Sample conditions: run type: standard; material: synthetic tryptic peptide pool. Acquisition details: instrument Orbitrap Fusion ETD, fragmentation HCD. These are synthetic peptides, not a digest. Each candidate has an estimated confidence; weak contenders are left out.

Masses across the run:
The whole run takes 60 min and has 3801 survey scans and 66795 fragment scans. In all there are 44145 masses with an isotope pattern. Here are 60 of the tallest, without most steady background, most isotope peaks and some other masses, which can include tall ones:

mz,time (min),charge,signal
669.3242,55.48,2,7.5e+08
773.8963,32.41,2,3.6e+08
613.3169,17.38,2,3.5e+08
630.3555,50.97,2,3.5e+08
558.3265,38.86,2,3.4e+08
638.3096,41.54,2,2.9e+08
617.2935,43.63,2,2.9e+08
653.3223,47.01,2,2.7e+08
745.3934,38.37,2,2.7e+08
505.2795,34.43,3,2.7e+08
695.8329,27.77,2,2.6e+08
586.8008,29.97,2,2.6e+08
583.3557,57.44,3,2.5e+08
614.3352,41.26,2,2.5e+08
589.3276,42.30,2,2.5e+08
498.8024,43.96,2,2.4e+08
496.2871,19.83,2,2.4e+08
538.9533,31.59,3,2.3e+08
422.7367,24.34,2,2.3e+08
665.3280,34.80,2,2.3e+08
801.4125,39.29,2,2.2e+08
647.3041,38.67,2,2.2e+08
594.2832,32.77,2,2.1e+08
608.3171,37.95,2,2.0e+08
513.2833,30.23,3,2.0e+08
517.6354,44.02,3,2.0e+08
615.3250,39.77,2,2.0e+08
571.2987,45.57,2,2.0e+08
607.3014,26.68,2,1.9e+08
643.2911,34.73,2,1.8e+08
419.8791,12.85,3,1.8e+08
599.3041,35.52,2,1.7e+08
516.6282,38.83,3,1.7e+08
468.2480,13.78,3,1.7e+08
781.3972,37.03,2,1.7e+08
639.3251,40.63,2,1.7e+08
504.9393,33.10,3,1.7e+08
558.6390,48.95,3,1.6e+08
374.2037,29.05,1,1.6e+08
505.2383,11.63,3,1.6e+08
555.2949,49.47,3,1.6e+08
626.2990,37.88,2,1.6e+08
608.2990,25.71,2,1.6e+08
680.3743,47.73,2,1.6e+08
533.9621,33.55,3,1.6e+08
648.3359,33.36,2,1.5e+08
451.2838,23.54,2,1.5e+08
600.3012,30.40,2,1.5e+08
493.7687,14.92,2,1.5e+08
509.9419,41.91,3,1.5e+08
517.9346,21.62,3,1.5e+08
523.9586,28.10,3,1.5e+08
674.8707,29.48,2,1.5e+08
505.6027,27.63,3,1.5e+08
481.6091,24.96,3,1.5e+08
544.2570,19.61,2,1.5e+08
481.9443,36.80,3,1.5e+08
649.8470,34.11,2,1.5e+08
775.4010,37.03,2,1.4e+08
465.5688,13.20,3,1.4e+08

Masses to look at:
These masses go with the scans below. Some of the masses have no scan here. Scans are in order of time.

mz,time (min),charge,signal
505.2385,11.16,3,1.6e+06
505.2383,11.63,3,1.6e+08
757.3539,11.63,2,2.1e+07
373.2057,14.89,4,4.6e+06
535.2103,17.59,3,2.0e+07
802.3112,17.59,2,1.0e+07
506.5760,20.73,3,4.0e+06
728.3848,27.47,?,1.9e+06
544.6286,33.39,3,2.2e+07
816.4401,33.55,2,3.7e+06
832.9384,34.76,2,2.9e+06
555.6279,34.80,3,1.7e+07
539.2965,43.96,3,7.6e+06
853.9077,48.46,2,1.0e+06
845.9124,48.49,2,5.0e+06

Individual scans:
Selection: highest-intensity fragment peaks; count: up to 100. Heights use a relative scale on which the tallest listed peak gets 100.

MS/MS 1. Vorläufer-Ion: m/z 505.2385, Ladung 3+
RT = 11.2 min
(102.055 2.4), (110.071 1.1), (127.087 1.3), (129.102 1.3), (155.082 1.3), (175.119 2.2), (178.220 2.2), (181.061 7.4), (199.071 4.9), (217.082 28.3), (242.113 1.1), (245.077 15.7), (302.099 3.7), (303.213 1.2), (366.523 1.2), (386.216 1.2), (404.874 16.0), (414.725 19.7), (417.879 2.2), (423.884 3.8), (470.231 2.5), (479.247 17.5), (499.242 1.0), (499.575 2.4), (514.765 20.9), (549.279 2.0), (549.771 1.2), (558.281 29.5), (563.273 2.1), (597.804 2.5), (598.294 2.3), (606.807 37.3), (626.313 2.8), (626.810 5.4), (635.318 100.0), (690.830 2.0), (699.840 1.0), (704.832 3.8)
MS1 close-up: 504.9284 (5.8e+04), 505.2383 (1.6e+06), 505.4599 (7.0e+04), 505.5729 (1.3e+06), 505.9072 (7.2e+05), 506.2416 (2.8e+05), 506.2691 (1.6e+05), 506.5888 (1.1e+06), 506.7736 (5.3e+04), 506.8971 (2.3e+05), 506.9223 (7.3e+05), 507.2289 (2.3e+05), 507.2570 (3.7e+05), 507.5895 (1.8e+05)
Suggested sequence: DEGPSAEGPQRNTR - firm, 99%
Fragment ions:
102.06 imm(E)
127.09 internal-GP-CO
155.08 internal-GP
175.12 y1+
217.08 a2+
242.11 internal-GPS
245.08 b2+
302.10 b3+
386.22 y6++
404.87 y11+++
414.73 y7++
423.88 y12+++
479.25 y8++
514.77 y9++
549.28 y10-H2O++
549.77 y10-NH3++
558.28 y10++
597.80 y11-H2O++
598.29 y11-NH3++
606.81 y11++
626.31 y12-H2O++
626.81 y12-NH3++
635.32 y12++
690.83 y13-H2O++
699.84 y13++

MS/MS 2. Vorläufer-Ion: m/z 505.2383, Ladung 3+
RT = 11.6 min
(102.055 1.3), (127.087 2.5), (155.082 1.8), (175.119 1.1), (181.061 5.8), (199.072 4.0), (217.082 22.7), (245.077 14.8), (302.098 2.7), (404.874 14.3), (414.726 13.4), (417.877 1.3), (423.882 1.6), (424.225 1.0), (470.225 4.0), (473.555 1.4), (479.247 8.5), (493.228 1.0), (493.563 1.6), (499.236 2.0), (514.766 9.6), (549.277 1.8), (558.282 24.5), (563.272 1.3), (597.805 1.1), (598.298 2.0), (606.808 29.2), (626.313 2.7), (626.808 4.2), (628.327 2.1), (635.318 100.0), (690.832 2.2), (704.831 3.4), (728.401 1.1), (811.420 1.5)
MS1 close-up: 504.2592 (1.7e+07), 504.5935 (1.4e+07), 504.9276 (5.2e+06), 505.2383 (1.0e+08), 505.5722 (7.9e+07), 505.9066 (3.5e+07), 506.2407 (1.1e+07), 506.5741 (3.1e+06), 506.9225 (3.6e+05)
The same precursor as scan 1 and at about the same time. The peaks in common include that scan's y7++, y8++, y9++, y10++, y11++, y11+++, y12++ and y12+++.
Suggested sequence: DEGPSAEGPQRNTR - firm, 99%
Fragment ions:
102.06 imm(E)
127.09 internal-GP-CO
155.08 internal-GP
175.12 y1+
217.08 a2+
245.08 b2+
302.10 b3+
404.87 y11+++
414.73 y7++
423.88 y12+++
479.25 y8++
499.24 prec-H2O+++
514.77 y9++
549.28 y10-H2O++
558.28 y10++
597.81 y11-H2O++
598.30 y11-NH3++
606.81 y11++
626.31 y12-H2O++
626.81 y12-NH3++
635.32 y12++
690.83 y13-H2O++
811.42 y7-NH3+

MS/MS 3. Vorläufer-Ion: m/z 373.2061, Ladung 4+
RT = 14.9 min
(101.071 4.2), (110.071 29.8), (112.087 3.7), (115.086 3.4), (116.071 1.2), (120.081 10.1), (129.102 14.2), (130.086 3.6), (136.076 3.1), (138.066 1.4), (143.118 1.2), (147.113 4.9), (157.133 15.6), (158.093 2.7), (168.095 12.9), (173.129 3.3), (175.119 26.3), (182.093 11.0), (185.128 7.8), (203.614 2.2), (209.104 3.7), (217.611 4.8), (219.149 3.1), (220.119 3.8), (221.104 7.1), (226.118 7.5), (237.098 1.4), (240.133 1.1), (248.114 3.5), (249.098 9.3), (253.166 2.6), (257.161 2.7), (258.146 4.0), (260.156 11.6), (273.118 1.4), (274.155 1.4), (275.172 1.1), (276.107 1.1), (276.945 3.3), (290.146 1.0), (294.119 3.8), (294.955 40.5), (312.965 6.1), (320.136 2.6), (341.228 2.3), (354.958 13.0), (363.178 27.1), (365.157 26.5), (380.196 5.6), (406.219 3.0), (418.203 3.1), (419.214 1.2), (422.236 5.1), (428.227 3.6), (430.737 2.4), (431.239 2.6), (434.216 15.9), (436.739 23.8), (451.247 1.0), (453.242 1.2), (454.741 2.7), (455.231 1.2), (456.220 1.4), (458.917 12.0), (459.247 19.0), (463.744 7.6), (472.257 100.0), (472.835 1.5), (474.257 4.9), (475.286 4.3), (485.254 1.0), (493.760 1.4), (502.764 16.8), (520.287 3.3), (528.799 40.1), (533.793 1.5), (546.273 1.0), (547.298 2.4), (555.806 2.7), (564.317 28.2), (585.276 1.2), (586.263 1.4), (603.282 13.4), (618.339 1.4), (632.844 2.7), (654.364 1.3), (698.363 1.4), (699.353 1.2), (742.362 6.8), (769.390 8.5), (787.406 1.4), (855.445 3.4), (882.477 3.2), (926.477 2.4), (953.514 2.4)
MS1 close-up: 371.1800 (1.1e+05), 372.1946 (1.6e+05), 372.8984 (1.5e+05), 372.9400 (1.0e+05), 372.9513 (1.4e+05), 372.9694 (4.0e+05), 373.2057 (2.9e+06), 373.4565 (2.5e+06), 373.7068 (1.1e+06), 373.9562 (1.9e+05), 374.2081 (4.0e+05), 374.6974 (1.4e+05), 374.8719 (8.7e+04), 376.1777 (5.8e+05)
Suggested sequence: PQHALALRGQQDR - firm, 99%
Fragment ions:
101.07 imm(Q)
110.07 imm(H)
112.09 imm(R-NH3)
157.13 internal-AL-CO
158.09 y1-NH3+
175.12 y1+
182.09 b3++
185.13 internal-AL
209.10 internal-HA
217.61 b4++
226.12 b2+
273.12 y2-NH3+
274.16 b5++
290.15 y2+
341.23 internal-ALR
363.18 b3+
380.20 y6++
406.22 a4+
418.20 y3+
422.24 y11+++
428.23 y7-NH3++
434.22 b4+
436.74 y7++
463.74 y8-NH3++
472.26 y8++
520.29 y9-NH3++
528.80 y9++
547.30 b5+
555.81 y10-NH3++
564.32 y10++
585.28 y5-H2O+
586.26 y5-NH3+
603.28 y5+
618.34 b6+
632.84 y11++
742.36 y6-NH3+
855.45 y7-NH3+
926.48 y8-NH3+

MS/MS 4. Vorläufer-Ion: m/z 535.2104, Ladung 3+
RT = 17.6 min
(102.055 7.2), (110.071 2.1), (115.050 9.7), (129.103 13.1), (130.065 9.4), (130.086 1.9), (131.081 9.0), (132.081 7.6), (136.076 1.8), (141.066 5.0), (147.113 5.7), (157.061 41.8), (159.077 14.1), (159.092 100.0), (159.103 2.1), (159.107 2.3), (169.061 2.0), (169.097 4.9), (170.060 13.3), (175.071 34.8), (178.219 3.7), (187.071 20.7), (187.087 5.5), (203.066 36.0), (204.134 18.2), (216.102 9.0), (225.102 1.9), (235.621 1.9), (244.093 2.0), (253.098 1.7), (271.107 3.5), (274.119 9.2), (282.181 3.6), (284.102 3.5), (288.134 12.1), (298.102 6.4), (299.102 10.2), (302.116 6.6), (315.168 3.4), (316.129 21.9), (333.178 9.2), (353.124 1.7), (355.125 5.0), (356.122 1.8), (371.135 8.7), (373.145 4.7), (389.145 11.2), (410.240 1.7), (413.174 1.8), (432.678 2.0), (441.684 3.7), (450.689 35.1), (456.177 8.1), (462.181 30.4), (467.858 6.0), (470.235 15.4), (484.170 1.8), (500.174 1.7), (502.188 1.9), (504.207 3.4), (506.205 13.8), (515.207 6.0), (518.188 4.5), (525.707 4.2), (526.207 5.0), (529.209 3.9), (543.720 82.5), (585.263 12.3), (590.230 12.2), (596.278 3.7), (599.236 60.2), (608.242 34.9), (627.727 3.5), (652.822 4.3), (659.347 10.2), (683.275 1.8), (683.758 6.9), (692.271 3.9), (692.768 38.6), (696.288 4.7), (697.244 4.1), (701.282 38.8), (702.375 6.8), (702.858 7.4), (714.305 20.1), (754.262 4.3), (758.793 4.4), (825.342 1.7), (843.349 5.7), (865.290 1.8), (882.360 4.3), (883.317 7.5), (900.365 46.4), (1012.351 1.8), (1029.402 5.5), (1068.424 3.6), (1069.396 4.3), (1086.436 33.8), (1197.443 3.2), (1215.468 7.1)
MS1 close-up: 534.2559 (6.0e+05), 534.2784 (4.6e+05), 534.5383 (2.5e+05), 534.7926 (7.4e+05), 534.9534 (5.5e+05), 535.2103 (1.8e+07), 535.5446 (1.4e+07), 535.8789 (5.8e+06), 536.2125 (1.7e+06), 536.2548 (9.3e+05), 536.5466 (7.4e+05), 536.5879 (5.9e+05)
Suggested sequence: SDWEGEGEEDHEGK - firm, 99%
Fragment ions:
102.06 imm(E)
110.07 imm(H)
129.10 y1-H2O+
130.09 y1-NH3+
147.11 y1+
159.08 internal-EG-CO
159.09 imm(W)
169.06 internal-EG-H2O
175.07 a2+
187.07 internal-EG
203.07 b2+
204.13 y2+
225.10 internal-DH-CO
235.62 y4++
244.09 internal-GEG
253.10 internal-DH
274.12 internal-DW-CO
288.13 internal-WE-CO
302.12 internal-DW
315.17 y3-H2O+
316.13 internal-WE
333.18 y3+
371.14 b3-H2O+
373.15 internal-WEG
389.15 b3+
413.17 y7-H2O++
441.68 y8-H2O++
450.69 y8++
467.86 y12+++
470.24 y4+
500.17 b4-H2O+
502.19 internal-WEGE
506.21 y9-H2O++
515.21 y9++
518.19 b4+
529.21 prec-H2O+++
543.72 y10++
585.26 y5+
599.24 y11-H2O++
608.24 y11++
692.27 y12-H2O++
692.77 y12-NH3++
696.29 y6-H2O+
701.28 y12++
714.31 y6+
758.79 y13++
825.34 y7-H2O+
843.35 y7+
882.36 y8-H2O+
900.37 y8+
1068.42 y10-H2O+
1086.44 y10+
1215.47 y11+

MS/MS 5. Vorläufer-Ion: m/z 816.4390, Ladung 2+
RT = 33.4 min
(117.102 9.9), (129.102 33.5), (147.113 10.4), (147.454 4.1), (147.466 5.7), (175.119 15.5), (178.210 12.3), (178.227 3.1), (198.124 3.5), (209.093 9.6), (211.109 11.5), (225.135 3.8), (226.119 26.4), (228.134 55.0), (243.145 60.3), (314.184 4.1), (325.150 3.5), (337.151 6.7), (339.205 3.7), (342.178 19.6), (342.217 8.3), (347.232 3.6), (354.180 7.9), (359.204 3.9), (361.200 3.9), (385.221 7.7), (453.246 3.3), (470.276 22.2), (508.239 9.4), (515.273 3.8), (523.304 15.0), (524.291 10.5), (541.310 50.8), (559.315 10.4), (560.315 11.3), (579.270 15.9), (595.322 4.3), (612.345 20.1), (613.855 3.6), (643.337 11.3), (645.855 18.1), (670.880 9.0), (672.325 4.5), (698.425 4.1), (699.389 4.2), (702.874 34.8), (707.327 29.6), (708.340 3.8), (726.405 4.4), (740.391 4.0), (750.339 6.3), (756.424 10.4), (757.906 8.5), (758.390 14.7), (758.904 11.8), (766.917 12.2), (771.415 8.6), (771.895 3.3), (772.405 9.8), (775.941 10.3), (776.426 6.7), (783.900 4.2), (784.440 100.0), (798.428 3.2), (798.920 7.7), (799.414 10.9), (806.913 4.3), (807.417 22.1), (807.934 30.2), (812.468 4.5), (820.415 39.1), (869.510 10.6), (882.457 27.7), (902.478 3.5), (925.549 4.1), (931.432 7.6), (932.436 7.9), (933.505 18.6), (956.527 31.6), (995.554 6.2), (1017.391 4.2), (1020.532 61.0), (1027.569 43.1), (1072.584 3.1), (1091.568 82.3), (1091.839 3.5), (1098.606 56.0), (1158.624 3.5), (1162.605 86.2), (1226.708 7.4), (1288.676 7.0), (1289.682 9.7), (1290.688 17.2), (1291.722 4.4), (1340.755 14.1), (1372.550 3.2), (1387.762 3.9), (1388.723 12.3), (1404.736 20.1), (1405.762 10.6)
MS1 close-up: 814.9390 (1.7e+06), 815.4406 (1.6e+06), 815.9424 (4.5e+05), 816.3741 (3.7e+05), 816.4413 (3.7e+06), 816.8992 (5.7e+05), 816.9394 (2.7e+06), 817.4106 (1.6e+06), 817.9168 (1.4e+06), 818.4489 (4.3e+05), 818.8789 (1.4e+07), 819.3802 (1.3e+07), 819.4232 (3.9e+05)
Suggested sequence: VQNKAASLIQAM[Oxidation]WR - firm, 99%
Fragment ions:
175.12 y1+
211.11 b2-NH3+
228.13 b2+
243.15 internal-NK
314.18 a3+
325.15 b3-NH3+
342.18 b3+
361.20 y2+
385.22 internal-NKAA
453.25 b4-NH3+
470.28 b4+
508.24 y3+
515.27 y4-CH4SO+
523.30 b5-H2O+
524.29 b5-NH3+
541.31 b5+
579.27 y4+
595.32 b6-NH3+
612.35 b6+
613.86 y11-CH4SO++
643.34 y5-CH4SO+
645.86 y11++
670.88 y12-CH4SO++
699.39 b7+
702.87 y12++
707.33 y5+
708.34 y5+ 13C
756.42 y6-CH4SO+
757.91 y13-H2O++
758.39 y13-NH3++
758.90 y13-NH3++ 13C
766.92 y13++
784.44 prec-CH4SO++
807.42 prec-H2O++
807.93 prec-NH3++
812.47 b8+
820.42 y6+
869.51 y7-CH4SO+
925.55 b9+
933.51 y7+
956.53 y8-CH4SO+
1020.53 y8+
1027.57 y9-CH4SO+
1091.57 y9+
1098.61 y10-CH4SO+
1162.61 y10+
1226.71 y11-CH4SO+
1290.69 y11+
1340.76 y12-CH4SO+
1404.74 y12+
1405.76 y12+ 13C

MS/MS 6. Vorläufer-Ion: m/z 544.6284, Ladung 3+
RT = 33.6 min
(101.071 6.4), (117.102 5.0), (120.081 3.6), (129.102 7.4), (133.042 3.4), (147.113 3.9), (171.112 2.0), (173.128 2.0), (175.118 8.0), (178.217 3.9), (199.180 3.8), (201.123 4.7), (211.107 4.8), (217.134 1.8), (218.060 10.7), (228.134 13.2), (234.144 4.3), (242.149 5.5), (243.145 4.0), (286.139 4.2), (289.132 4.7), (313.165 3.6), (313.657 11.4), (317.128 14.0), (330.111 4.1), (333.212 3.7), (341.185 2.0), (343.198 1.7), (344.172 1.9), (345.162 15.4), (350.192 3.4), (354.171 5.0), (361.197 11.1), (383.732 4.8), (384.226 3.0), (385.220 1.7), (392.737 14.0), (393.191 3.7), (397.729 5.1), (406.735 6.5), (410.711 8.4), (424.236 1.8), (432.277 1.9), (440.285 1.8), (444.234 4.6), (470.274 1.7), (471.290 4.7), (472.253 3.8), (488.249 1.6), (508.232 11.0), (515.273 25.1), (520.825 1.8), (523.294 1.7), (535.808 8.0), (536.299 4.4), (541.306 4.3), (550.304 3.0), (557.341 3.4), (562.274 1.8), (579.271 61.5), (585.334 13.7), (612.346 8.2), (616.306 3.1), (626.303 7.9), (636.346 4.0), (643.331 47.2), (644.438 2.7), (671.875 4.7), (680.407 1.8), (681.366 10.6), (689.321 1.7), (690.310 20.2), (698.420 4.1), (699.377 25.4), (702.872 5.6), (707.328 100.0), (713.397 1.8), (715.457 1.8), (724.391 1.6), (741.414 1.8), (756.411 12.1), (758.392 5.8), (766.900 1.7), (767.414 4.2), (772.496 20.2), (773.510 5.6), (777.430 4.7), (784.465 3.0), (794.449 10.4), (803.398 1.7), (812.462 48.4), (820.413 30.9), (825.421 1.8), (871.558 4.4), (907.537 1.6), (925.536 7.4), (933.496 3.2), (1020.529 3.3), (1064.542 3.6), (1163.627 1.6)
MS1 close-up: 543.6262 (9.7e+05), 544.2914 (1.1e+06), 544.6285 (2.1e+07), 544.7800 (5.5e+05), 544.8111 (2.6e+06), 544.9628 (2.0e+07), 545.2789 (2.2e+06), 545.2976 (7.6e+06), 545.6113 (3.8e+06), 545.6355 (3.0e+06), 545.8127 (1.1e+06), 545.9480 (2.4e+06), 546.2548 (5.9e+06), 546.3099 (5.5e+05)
Same neutral mass as scan 5, in a different charge state and at about the same time. The peaks in common include that scan's y3+, y4+, y5+, y6+, y7+, y8+, y12++ and y13++.
Suggested sequence: VQNKAASLIQAM[Oxidation]WR - firm, 99%
Fragment ions:
101.07 imm(Q)
173.13 internal-SL-CO
175.12 y1+
201.12 internal-SL
211.11 b2-NH3+
228.13 b2+
242.15 internal-IQ
243.15 internal-NK
341.19 b7-H2O++
343.20 internal-AASL
344.17 y2-NH3+
350.19 b7++
354.17 y5++
361.20 y2+
385.22 internal-NKAA
397.73 b8-H2O++
406.74 b8++
410.71 y6++
444.23 y3-CH4SO+
470.27 b4+
508.23 y3+
515.27 y4-CH4SO+
523.29 b5-H2O+
541.31 b5+
579.27 y4+
612.35 b6+
636.35 b12++
643.33 y5-CH4SO+
681.37 b7-H2O+
690.31 y5-NH3+
699.38 b7+
702.87 y12++
707.33 y5+
756.41 y6-CH4SO+
758.39 y13-NH3++
766.90 y13++
784.47 a8+
794.45 b8-H2O+
812.46 b8+
820.41 y6+
907.54 b9-H2O+
925.54 b9+
933.50 y7+
1020.53 y8+

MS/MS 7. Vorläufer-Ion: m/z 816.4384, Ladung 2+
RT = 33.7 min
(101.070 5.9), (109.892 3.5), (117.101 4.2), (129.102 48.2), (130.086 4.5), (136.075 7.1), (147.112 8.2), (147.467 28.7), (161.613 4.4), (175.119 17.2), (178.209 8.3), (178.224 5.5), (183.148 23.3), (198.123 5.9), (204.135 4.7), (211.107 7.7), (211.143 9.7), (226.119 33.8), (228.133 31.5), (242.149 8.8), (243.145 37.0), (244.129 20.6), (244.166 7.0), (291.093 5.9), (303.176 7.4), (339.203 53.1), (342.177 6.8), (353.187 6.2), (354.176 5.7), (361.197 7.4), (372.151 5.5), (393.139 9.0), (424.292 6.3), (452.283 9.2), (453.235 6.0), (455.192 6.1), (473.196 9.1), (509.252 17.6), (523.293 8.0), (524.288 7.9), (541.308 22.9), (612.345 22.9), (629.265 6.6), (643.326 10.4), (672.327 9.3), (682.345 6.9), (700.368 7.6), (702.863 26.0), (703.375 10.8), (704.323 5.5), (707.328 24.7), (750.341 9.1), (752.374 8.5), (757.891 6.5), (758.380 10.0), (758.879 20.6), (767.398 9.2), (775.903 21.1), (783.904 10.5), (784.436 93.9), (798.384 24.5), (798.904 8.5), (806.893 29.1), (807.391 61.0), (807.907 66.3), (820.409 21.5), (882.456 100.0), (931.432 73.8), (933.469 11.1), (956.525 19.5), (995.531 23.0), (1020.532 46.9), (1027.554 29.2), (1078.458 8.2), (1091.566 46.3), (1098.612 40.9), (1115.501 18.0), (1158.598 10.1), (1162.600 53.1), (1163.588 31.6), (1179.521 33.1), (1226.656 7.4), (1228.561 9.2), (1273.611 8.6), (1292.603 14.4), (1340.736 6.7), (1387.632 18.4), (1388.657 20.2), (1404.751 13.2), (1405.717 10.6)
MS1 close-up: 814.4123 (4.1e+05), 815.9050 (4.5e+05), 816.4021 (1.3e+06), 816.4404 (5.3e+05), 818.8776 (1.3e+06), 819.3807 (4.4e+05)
The same neutral mass as scan 6, at another charge and at about the same time. Shared peaks include that scan's b2+, b5+, b6+, y1+, y2+, y5+, y6+ and y8+.
Suggested sequence: VQNKAASLIQAM[Oxidation]WR - firm, 99%
Fragment ions:
101.07 imm(Q)
175.12 y1+
211.11 b2-NH3+
228.13 b2+
342.18 b3+
361.20 y2+
523.29 b5-H2O+
524.29 b5-NH3+
541.31 b5+
612.35 b6+
643.33 y5-CH4SO+
682.35 b7-NH3+
707.33 y5+
757.89 y13-H2O++
758.38 y13-NH3++
784.44 prec-CH4SO++
820.41 y6+
956.53 y8-CH4SO+
1020.53 y8+
1027.55 y9-CH4SO+
1091.57 y9+
1098.61 y10-CH4SO+
1162.60 y10+
1163.59 y10+ 13C
1340.74 y12-CH4SO+
1404.75 y12+

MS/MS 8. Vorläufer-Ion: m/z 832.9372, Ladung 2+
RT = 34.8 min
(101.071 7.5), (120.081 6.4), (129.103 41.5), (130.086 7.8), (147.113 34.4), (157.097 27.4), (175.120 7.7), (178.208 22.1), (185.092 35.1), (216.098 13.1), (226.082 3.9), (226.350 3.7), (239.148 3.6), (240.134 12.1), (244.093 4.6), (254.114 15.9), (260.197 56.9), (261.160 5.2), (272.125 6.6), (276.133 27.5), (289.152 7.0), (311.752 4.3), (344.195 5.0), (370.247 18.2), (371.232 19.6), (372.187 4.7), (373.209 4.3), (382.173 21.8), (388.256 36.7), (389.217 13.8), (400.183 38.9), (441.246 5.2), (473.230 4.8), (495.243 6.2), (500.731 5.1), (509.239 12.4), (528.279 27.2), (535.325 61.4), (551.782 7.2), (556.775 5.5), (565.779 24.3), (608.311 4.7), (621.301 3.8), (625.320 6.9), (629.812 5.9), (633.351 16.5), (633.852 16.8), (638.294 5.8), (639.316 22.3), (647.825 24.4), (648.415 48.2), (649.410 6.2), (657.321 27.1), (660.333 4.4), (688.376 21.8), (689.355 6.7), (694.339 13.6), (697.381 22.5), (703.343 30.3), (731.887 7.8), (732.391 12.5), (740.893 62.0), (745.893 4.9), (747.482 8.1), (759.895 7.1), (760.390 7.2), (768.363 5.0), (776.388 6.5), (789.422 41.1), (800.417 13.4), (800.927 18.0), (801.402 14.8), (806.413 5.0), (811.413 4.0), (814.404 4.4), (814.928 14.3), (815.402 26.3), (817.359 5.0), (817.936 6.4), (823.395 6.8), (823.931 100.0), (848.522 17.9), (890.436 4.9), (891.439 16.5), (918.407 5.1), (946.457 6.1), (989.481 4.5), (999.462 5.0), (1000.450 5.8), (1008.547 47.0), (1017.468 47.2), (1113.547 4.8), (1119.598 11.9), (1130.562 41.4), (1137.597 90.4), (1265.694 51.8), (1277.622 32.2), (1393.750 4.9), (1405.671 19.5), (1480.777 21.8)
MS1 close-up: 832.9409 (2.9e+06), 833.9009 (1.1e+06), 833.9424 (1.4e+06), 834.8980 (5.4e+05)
Suggested sequence: SPSQKEC[Carbamidomethyl]TVLFQIK - firm, 99%
Fragment ions:
101.07 imm(Q)
120.08 imm(F)
129.10 y1-H2O+
130.09 y1-NH3+
147.11 y1+
157.10 a2+
185.09 b2+
216.10 internal-SQ
254.11 b3-H2O+
260.20 y2+
261.16 internal-LF
272.13 b3+
276.13 internal-FQ
344.20 internal-SQK
370.25 y3-H2O+
371.23 y3-NH3+
372.19 a4+
382.17 b4-H2O+
388.26 y3+
389.22 internal-LFQ
400.18 b4+
441.25 internal-PSQK
473.23 internal-SQKE
509.24 b9++
528.28 b5+
535.33 y4+
556.78 b10-H2O++
565.78 b10++
633.35 y10++
633.85 y10++ 13C
639.32 b11++
648.42 y5+
649.41 y5+ 13C
657.32 b6+
688.38 y11-H2O++
694.34 b12-H2O++
697.38 y11++
703.34 b12++
731.89 y12-H2O++
732.39 y12-NH3++
740.89 y12++
747.48 y6+
789.42 y13++
817.36 b7+
823.93 prec-H2O++
848.52 y7+
918.41 b8+
989.48 a9+
999.46 b9-H2O+
1000.45 b9-NH3+
1008.55 y8+
1017.47 b9+
1119.60 y9-H2O+
1130.56 b10+
1137.60 y9+
1265.69 y10+
1277.62 b11+
1393.75 y11+
1405.67 b12+
1480.78 y12+

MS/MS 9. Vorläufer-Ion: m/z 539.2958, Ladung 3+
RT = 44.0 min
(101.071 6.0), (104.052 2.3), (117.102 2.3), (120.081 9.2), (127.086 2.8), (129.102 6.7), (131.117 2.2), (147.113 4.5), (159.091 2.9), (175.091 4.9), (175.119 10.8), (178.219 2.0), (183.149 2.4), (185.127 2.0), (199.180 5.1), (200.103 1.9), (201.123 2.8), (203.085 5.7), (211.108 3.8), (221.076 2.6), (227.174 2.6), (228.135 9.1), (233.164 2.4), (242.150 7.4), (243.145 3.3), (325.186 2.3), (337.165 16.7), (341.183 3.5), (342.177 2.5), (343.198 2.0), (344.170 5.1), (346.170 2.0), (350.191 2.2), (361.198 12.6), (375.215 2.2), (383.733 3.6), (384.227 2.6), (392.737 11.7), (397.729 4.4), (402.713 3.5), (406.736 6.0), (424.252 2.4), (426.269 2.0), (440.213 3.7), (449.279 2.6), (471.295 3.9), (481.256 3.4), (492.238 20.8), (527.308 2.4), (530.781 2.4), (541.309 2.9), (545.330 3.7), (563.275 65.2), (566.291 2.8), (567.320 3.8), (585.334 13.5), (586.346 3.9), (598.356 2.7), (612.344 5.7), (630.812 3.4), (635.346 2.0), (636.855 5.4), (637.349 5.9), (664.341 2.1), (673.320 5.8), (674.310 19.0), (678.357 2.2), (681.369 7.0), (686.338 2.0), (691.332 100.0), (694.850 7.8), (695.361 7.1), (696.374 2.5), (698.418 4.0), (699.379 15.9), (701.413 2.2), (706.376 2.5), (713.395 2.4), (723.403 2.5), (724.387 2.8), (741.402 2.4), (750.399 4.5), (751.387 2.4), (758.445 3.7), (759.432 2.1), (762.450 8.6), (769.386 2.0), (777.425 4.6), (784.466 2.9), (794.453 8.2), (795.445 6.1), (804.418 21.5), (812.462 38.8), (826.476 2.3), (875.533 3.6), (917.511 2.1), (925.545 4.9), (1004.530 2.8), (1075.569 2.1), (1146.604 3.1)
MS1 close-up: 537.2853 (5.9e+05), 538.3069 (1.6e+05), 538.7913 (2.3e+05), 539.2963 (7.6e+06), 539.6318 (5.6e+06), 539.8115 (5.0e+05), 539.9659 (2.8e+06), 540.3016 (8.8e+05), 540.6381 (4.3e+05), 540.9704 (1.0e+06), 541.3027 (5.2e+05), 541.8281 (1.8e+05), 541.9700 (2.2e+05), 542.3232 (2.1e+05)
Relative to scan 7, the neutral mass is about 16.00 Da lighter. Recurring here: scan 7's b2+, b3+, b5+, b6+, y1+ and y2+. Moved by the same mass: scan 7's y5+ to 691.33, y6+ to 804.42, y8+ to 1004.53, y9+ to 1075.57, y10+ to 1146.60.
Suggested sequence: VQNKAASLIQAMWR - firm, 99%
Fragment ions:
101.07 imm(Q)
104.05 imm(M)
159.09 imm(W)
175.09 internal-AM-CO
175.12 y1+
199.18 internal-LI-CO
200.10 internal-QA
201.12 internal-SL
203.09 internal-AM
211.11 b2-NH3+
227.17 internal-LI
228.14 b2+
242.15 internal-IQ
243.15 internal-NK
341.18 b7-H2O++
342.18 b3+
343.20 internal-AASL
344.17 y2-NH3+
346.17 y5++
350.19 b7++
361.20 y2+
397.73 b8-H2O++
402.71 y6++
406.74 b8++
426.27 internal-LIQA
492.24 y3+
527.31 b10++
541.31 b5+
563.28 y4+
612.34 b6+
674.31 y5-NH3+
681.37 b7-H2O+
691.33 y5+
699.38 b7+
750.40 y13-NH3++
784.47 a8+
794.45 b8-H2O+
795.45 b8-H2O+ 13C
804.42 y6+
812.46 b8+
925.55 b9+
1004.53 y8+
1075.57 y9+
1146.60 y10+

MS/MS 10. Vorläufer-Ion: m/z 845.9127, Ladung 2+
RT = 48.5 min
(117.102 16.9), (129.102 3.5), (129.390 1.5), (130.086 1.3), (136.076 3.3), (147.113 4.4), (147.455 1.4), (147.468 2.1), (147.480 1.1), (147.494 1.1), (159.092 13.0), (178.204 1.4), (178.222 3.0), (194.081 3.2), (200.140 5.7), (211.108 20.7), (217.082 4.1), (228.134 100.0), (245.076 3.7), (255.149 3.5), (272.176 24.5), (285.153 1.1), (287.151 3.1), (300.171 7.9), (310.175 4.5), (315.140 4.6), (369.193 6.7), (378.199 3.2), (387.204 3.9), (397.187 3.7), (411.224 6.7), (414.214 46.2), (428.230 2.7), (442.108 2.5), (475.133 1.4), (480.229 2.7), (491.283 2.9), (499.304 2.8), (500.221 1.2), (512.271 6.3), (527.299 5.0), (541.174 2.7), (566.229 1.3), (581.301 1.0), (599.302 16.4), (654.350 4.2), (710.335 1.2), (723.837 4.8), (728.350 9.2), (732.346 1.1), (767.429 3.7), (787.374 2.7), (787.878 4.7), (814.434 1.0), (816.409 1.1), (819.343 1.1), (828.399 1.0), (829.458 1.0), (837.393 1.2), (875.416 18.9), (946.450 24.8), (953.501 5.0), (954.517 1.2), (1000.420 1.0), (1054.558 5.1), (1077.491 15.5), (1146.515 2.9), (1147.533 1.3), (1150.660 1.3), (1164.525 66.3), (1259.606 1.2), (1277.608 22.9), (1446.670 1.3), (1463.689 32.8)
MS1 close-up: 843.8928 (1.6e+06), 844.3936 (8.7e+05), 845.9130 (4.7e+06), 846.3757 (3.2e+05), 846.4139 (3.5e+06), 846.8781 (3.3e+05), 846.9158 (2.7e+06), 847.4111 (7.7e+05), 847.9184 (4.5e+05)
Suggested sequence: VQWISMAFESTTYK - firm, 99%
Fragment ions:
129.10 y1-H2O+
130.09 y1-NH3+
136.08 imm(Y)
147.11 y1+
159.09 imm(W)
200.14 a2+
211.11 b2-NH3+
217.08 internal-ES
228.13 b2+
272.18 internal-WI-CO
287.15 internal-QW-CO
300.17 internal-WI
310.18 y2+
315.14 internal-QW
369.19 internal-WIS-H2O
387.20 internal-WIS
397.19 b3-NH3+
411.22 y3+
414.21 b3+
428.23 internal-QWI
499.30 a4+
512.27 y4+
527.30 b4+
599.30 y5+
710.34 y6-H2O+
723.84 y12-NH3++
728.35 y6+
732.35 y12++
787.37 y13-H2O++
787.88 y13-H2O++ 13C
816.41 b7+
837.39 prec-NH3++
875.42 y7+
946.45 y8+
1077.49 y9+
1146.52 y10-H2O+
1147.53 y10-H2O+ 13C
1164.53 y10+
1259.61 y11-H2O+
1277.61 y11+
1446.67 y12-NH3+
1463.69 y12+
Likely co-fragmented peptide: DEDDYTWLYIGSSK, charge 2, m/z 846.37; its peaks: b2+ 245.08, y4+ 378.20, b4+ 475.13, y5+ 491.28, y6+ 654.35, y7+ 767.43, y8+ 953.50, y9+ 1054.56

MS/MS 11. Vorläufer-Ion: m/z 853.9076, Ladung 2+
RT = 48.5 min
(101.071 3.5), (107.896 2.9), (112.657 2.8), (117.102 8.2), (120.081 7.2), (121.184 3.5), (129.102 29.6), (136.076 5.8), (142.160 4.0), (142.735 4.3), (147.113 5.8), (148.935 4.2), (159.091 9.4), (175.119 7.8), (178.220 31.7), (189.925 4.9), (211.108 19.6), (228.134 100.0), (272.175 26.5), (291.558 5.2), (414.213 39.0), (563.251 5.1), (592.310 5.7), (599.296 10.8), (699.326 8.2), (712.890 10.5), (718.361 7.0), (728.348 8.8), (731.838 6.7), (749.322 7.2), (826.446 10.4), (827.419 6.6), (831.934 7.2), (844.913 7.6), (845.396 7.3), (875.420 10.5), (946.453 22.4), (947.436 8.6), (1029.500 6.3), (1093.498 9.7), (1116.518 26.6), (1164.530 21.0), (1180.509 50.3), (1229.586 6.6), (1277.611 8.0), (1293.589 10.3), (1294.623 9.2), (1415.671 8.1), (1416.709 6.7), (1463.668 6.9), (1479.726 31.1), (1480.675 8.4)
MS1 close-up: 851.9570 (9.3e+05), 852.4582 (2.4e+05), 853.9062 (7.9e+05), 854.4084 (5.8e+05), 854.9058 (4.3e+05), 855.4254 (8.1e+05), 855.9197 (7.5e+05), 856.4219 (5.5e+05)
Compared with scan 10, the neutral mass is about 15.99 Da heavier. The peaks in common include scan 10's b2+, b3+, y1+, y5+, y6+, y7+ and y8+. Moved by the same mass: scan 10's y9+ to 1093.50, y10+ to 1180.51, y11+ to 1293.59.
Suggested sequence: VQWISM[Oxidation]AFESTTYK - firm, 99%
Fragment ions:
101.07 imm(Q)
120.08 imm(F)
129.10 y1-H2O+
136.08 imm(Y)
147.11 y1+
159.09 imm(W)
211.11 b2-NH3+
228.13 b2+
414.21 b3+
599.30 y5+
728.35 y6+
731.84 y12-NH3++
844.91 prec-H2O++
845.40 prec-NH3++
875.42 y7+
946.45 y8+
1029.50 y9-CH4SO+
1093.50 y9+
1116.52 y10-CH4SO+
1180.51 y10+
1293.59 y11+
1415.67 y12-CH4SO+
1479.73 y12+

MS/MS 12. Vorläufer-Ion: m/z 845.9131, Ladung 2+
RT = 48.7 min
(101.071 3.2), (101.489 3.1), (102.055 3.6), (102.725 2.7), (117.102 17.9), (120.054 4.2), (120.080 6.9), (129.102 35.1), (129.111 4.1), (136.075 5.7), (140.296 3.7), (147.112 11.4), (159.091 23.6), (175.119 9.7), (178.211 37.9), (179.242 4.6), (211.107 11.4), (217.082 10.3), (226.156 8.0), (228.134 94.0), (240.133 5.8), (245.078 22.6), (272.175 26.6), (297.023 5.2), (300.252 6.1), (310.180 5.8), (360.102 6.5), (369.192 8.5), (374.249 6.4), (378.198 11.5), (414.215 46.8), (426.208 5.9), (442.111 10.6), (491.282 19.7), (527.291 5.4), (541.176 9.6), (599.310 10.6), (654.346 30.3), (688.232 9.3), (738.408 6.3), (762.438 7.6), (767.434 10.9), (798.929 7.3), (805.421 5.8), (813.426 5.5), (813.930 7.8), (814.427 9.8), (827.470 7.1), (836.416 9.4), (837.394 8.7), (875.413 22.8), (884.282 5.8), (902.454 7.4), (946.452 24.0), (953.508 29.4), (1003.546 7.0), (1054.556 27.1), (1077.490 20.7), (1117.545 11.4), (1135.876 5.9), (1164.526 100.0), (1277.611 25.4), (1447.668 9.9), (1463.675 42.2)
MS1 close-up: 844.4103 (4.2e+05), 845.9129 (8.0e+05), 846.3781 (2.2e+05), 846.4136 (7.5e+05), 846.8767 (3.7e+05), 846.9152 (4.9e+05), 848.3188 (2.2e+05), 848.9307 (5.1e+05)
Same precursor as scan 10 and at about the same time. Recurring here: scan 10's y2+, y5+, y7+, y8+, y9+, y10+, y11+ and y12+.
Suggested sequence: VQWISMAFESTTYK - firm, 99%
Fragment ions:
101.07 imm(Q)
102.06 imm(E)
120.08 imm(F)
129.10 y1-H2O+
136.08 imm(Y)
147.11 y1+
159.09 imm(W)
211.11 b2-NH3+
217.08 internal-ES
228.13 b2+
310.18 y2+
414.22 b3+
527.29 b4+
599.31 y5+
837.39 prec-NH3++
875.41 y7+
946.45 y8+
1077.49 y9+
1164.53 y10+
1277.61 y11+
1463.68 y12+
Likely co-fragmented peptide: DEDDYTWLYIGSSK, charge 2, m/z 846.37; its peaks: b2+ 245.08, b3+ 360.10, y4+ 378.20, y5+ 491.28, y6+ 654.35, y7+ 767.43, y8+ 953.51, y9+ 1054.56, y12+ 1447.67

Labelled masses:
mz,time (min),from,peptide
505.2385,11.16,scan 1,DEGPSAEGPQRNTR
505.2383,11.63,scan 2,DEGPSAEGPQRNTR
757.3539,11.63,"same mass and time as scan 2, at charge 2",DEGPSAEGPQRNTR
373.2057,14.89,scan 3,PQHALALRGQQDR
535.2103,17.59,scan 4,SDWEGEGEEDHEGK
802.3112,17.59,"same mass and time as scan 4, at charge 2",SDWEGEGEEDHEGK
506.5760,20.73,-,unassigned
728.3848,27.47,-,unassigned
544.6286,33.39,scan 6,VQNKAASLIQAM[Oxidation]WR
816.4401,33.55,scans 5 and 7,VQNKAASLIQAM[Oxidation]WR
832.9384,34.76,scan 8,SPSQKEC[Carbamidomethyl]TVLFQIK
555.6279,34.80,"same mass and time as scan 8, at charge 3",SPSQKEC[Carbamidomethyl]TVLFQIK
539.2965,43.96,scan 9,VQNKAASLIQAMWR
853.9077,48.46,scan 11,VQWISM[Oxidation]AFESTTYK
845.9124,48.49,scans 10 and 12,VQWISMAFESTTYK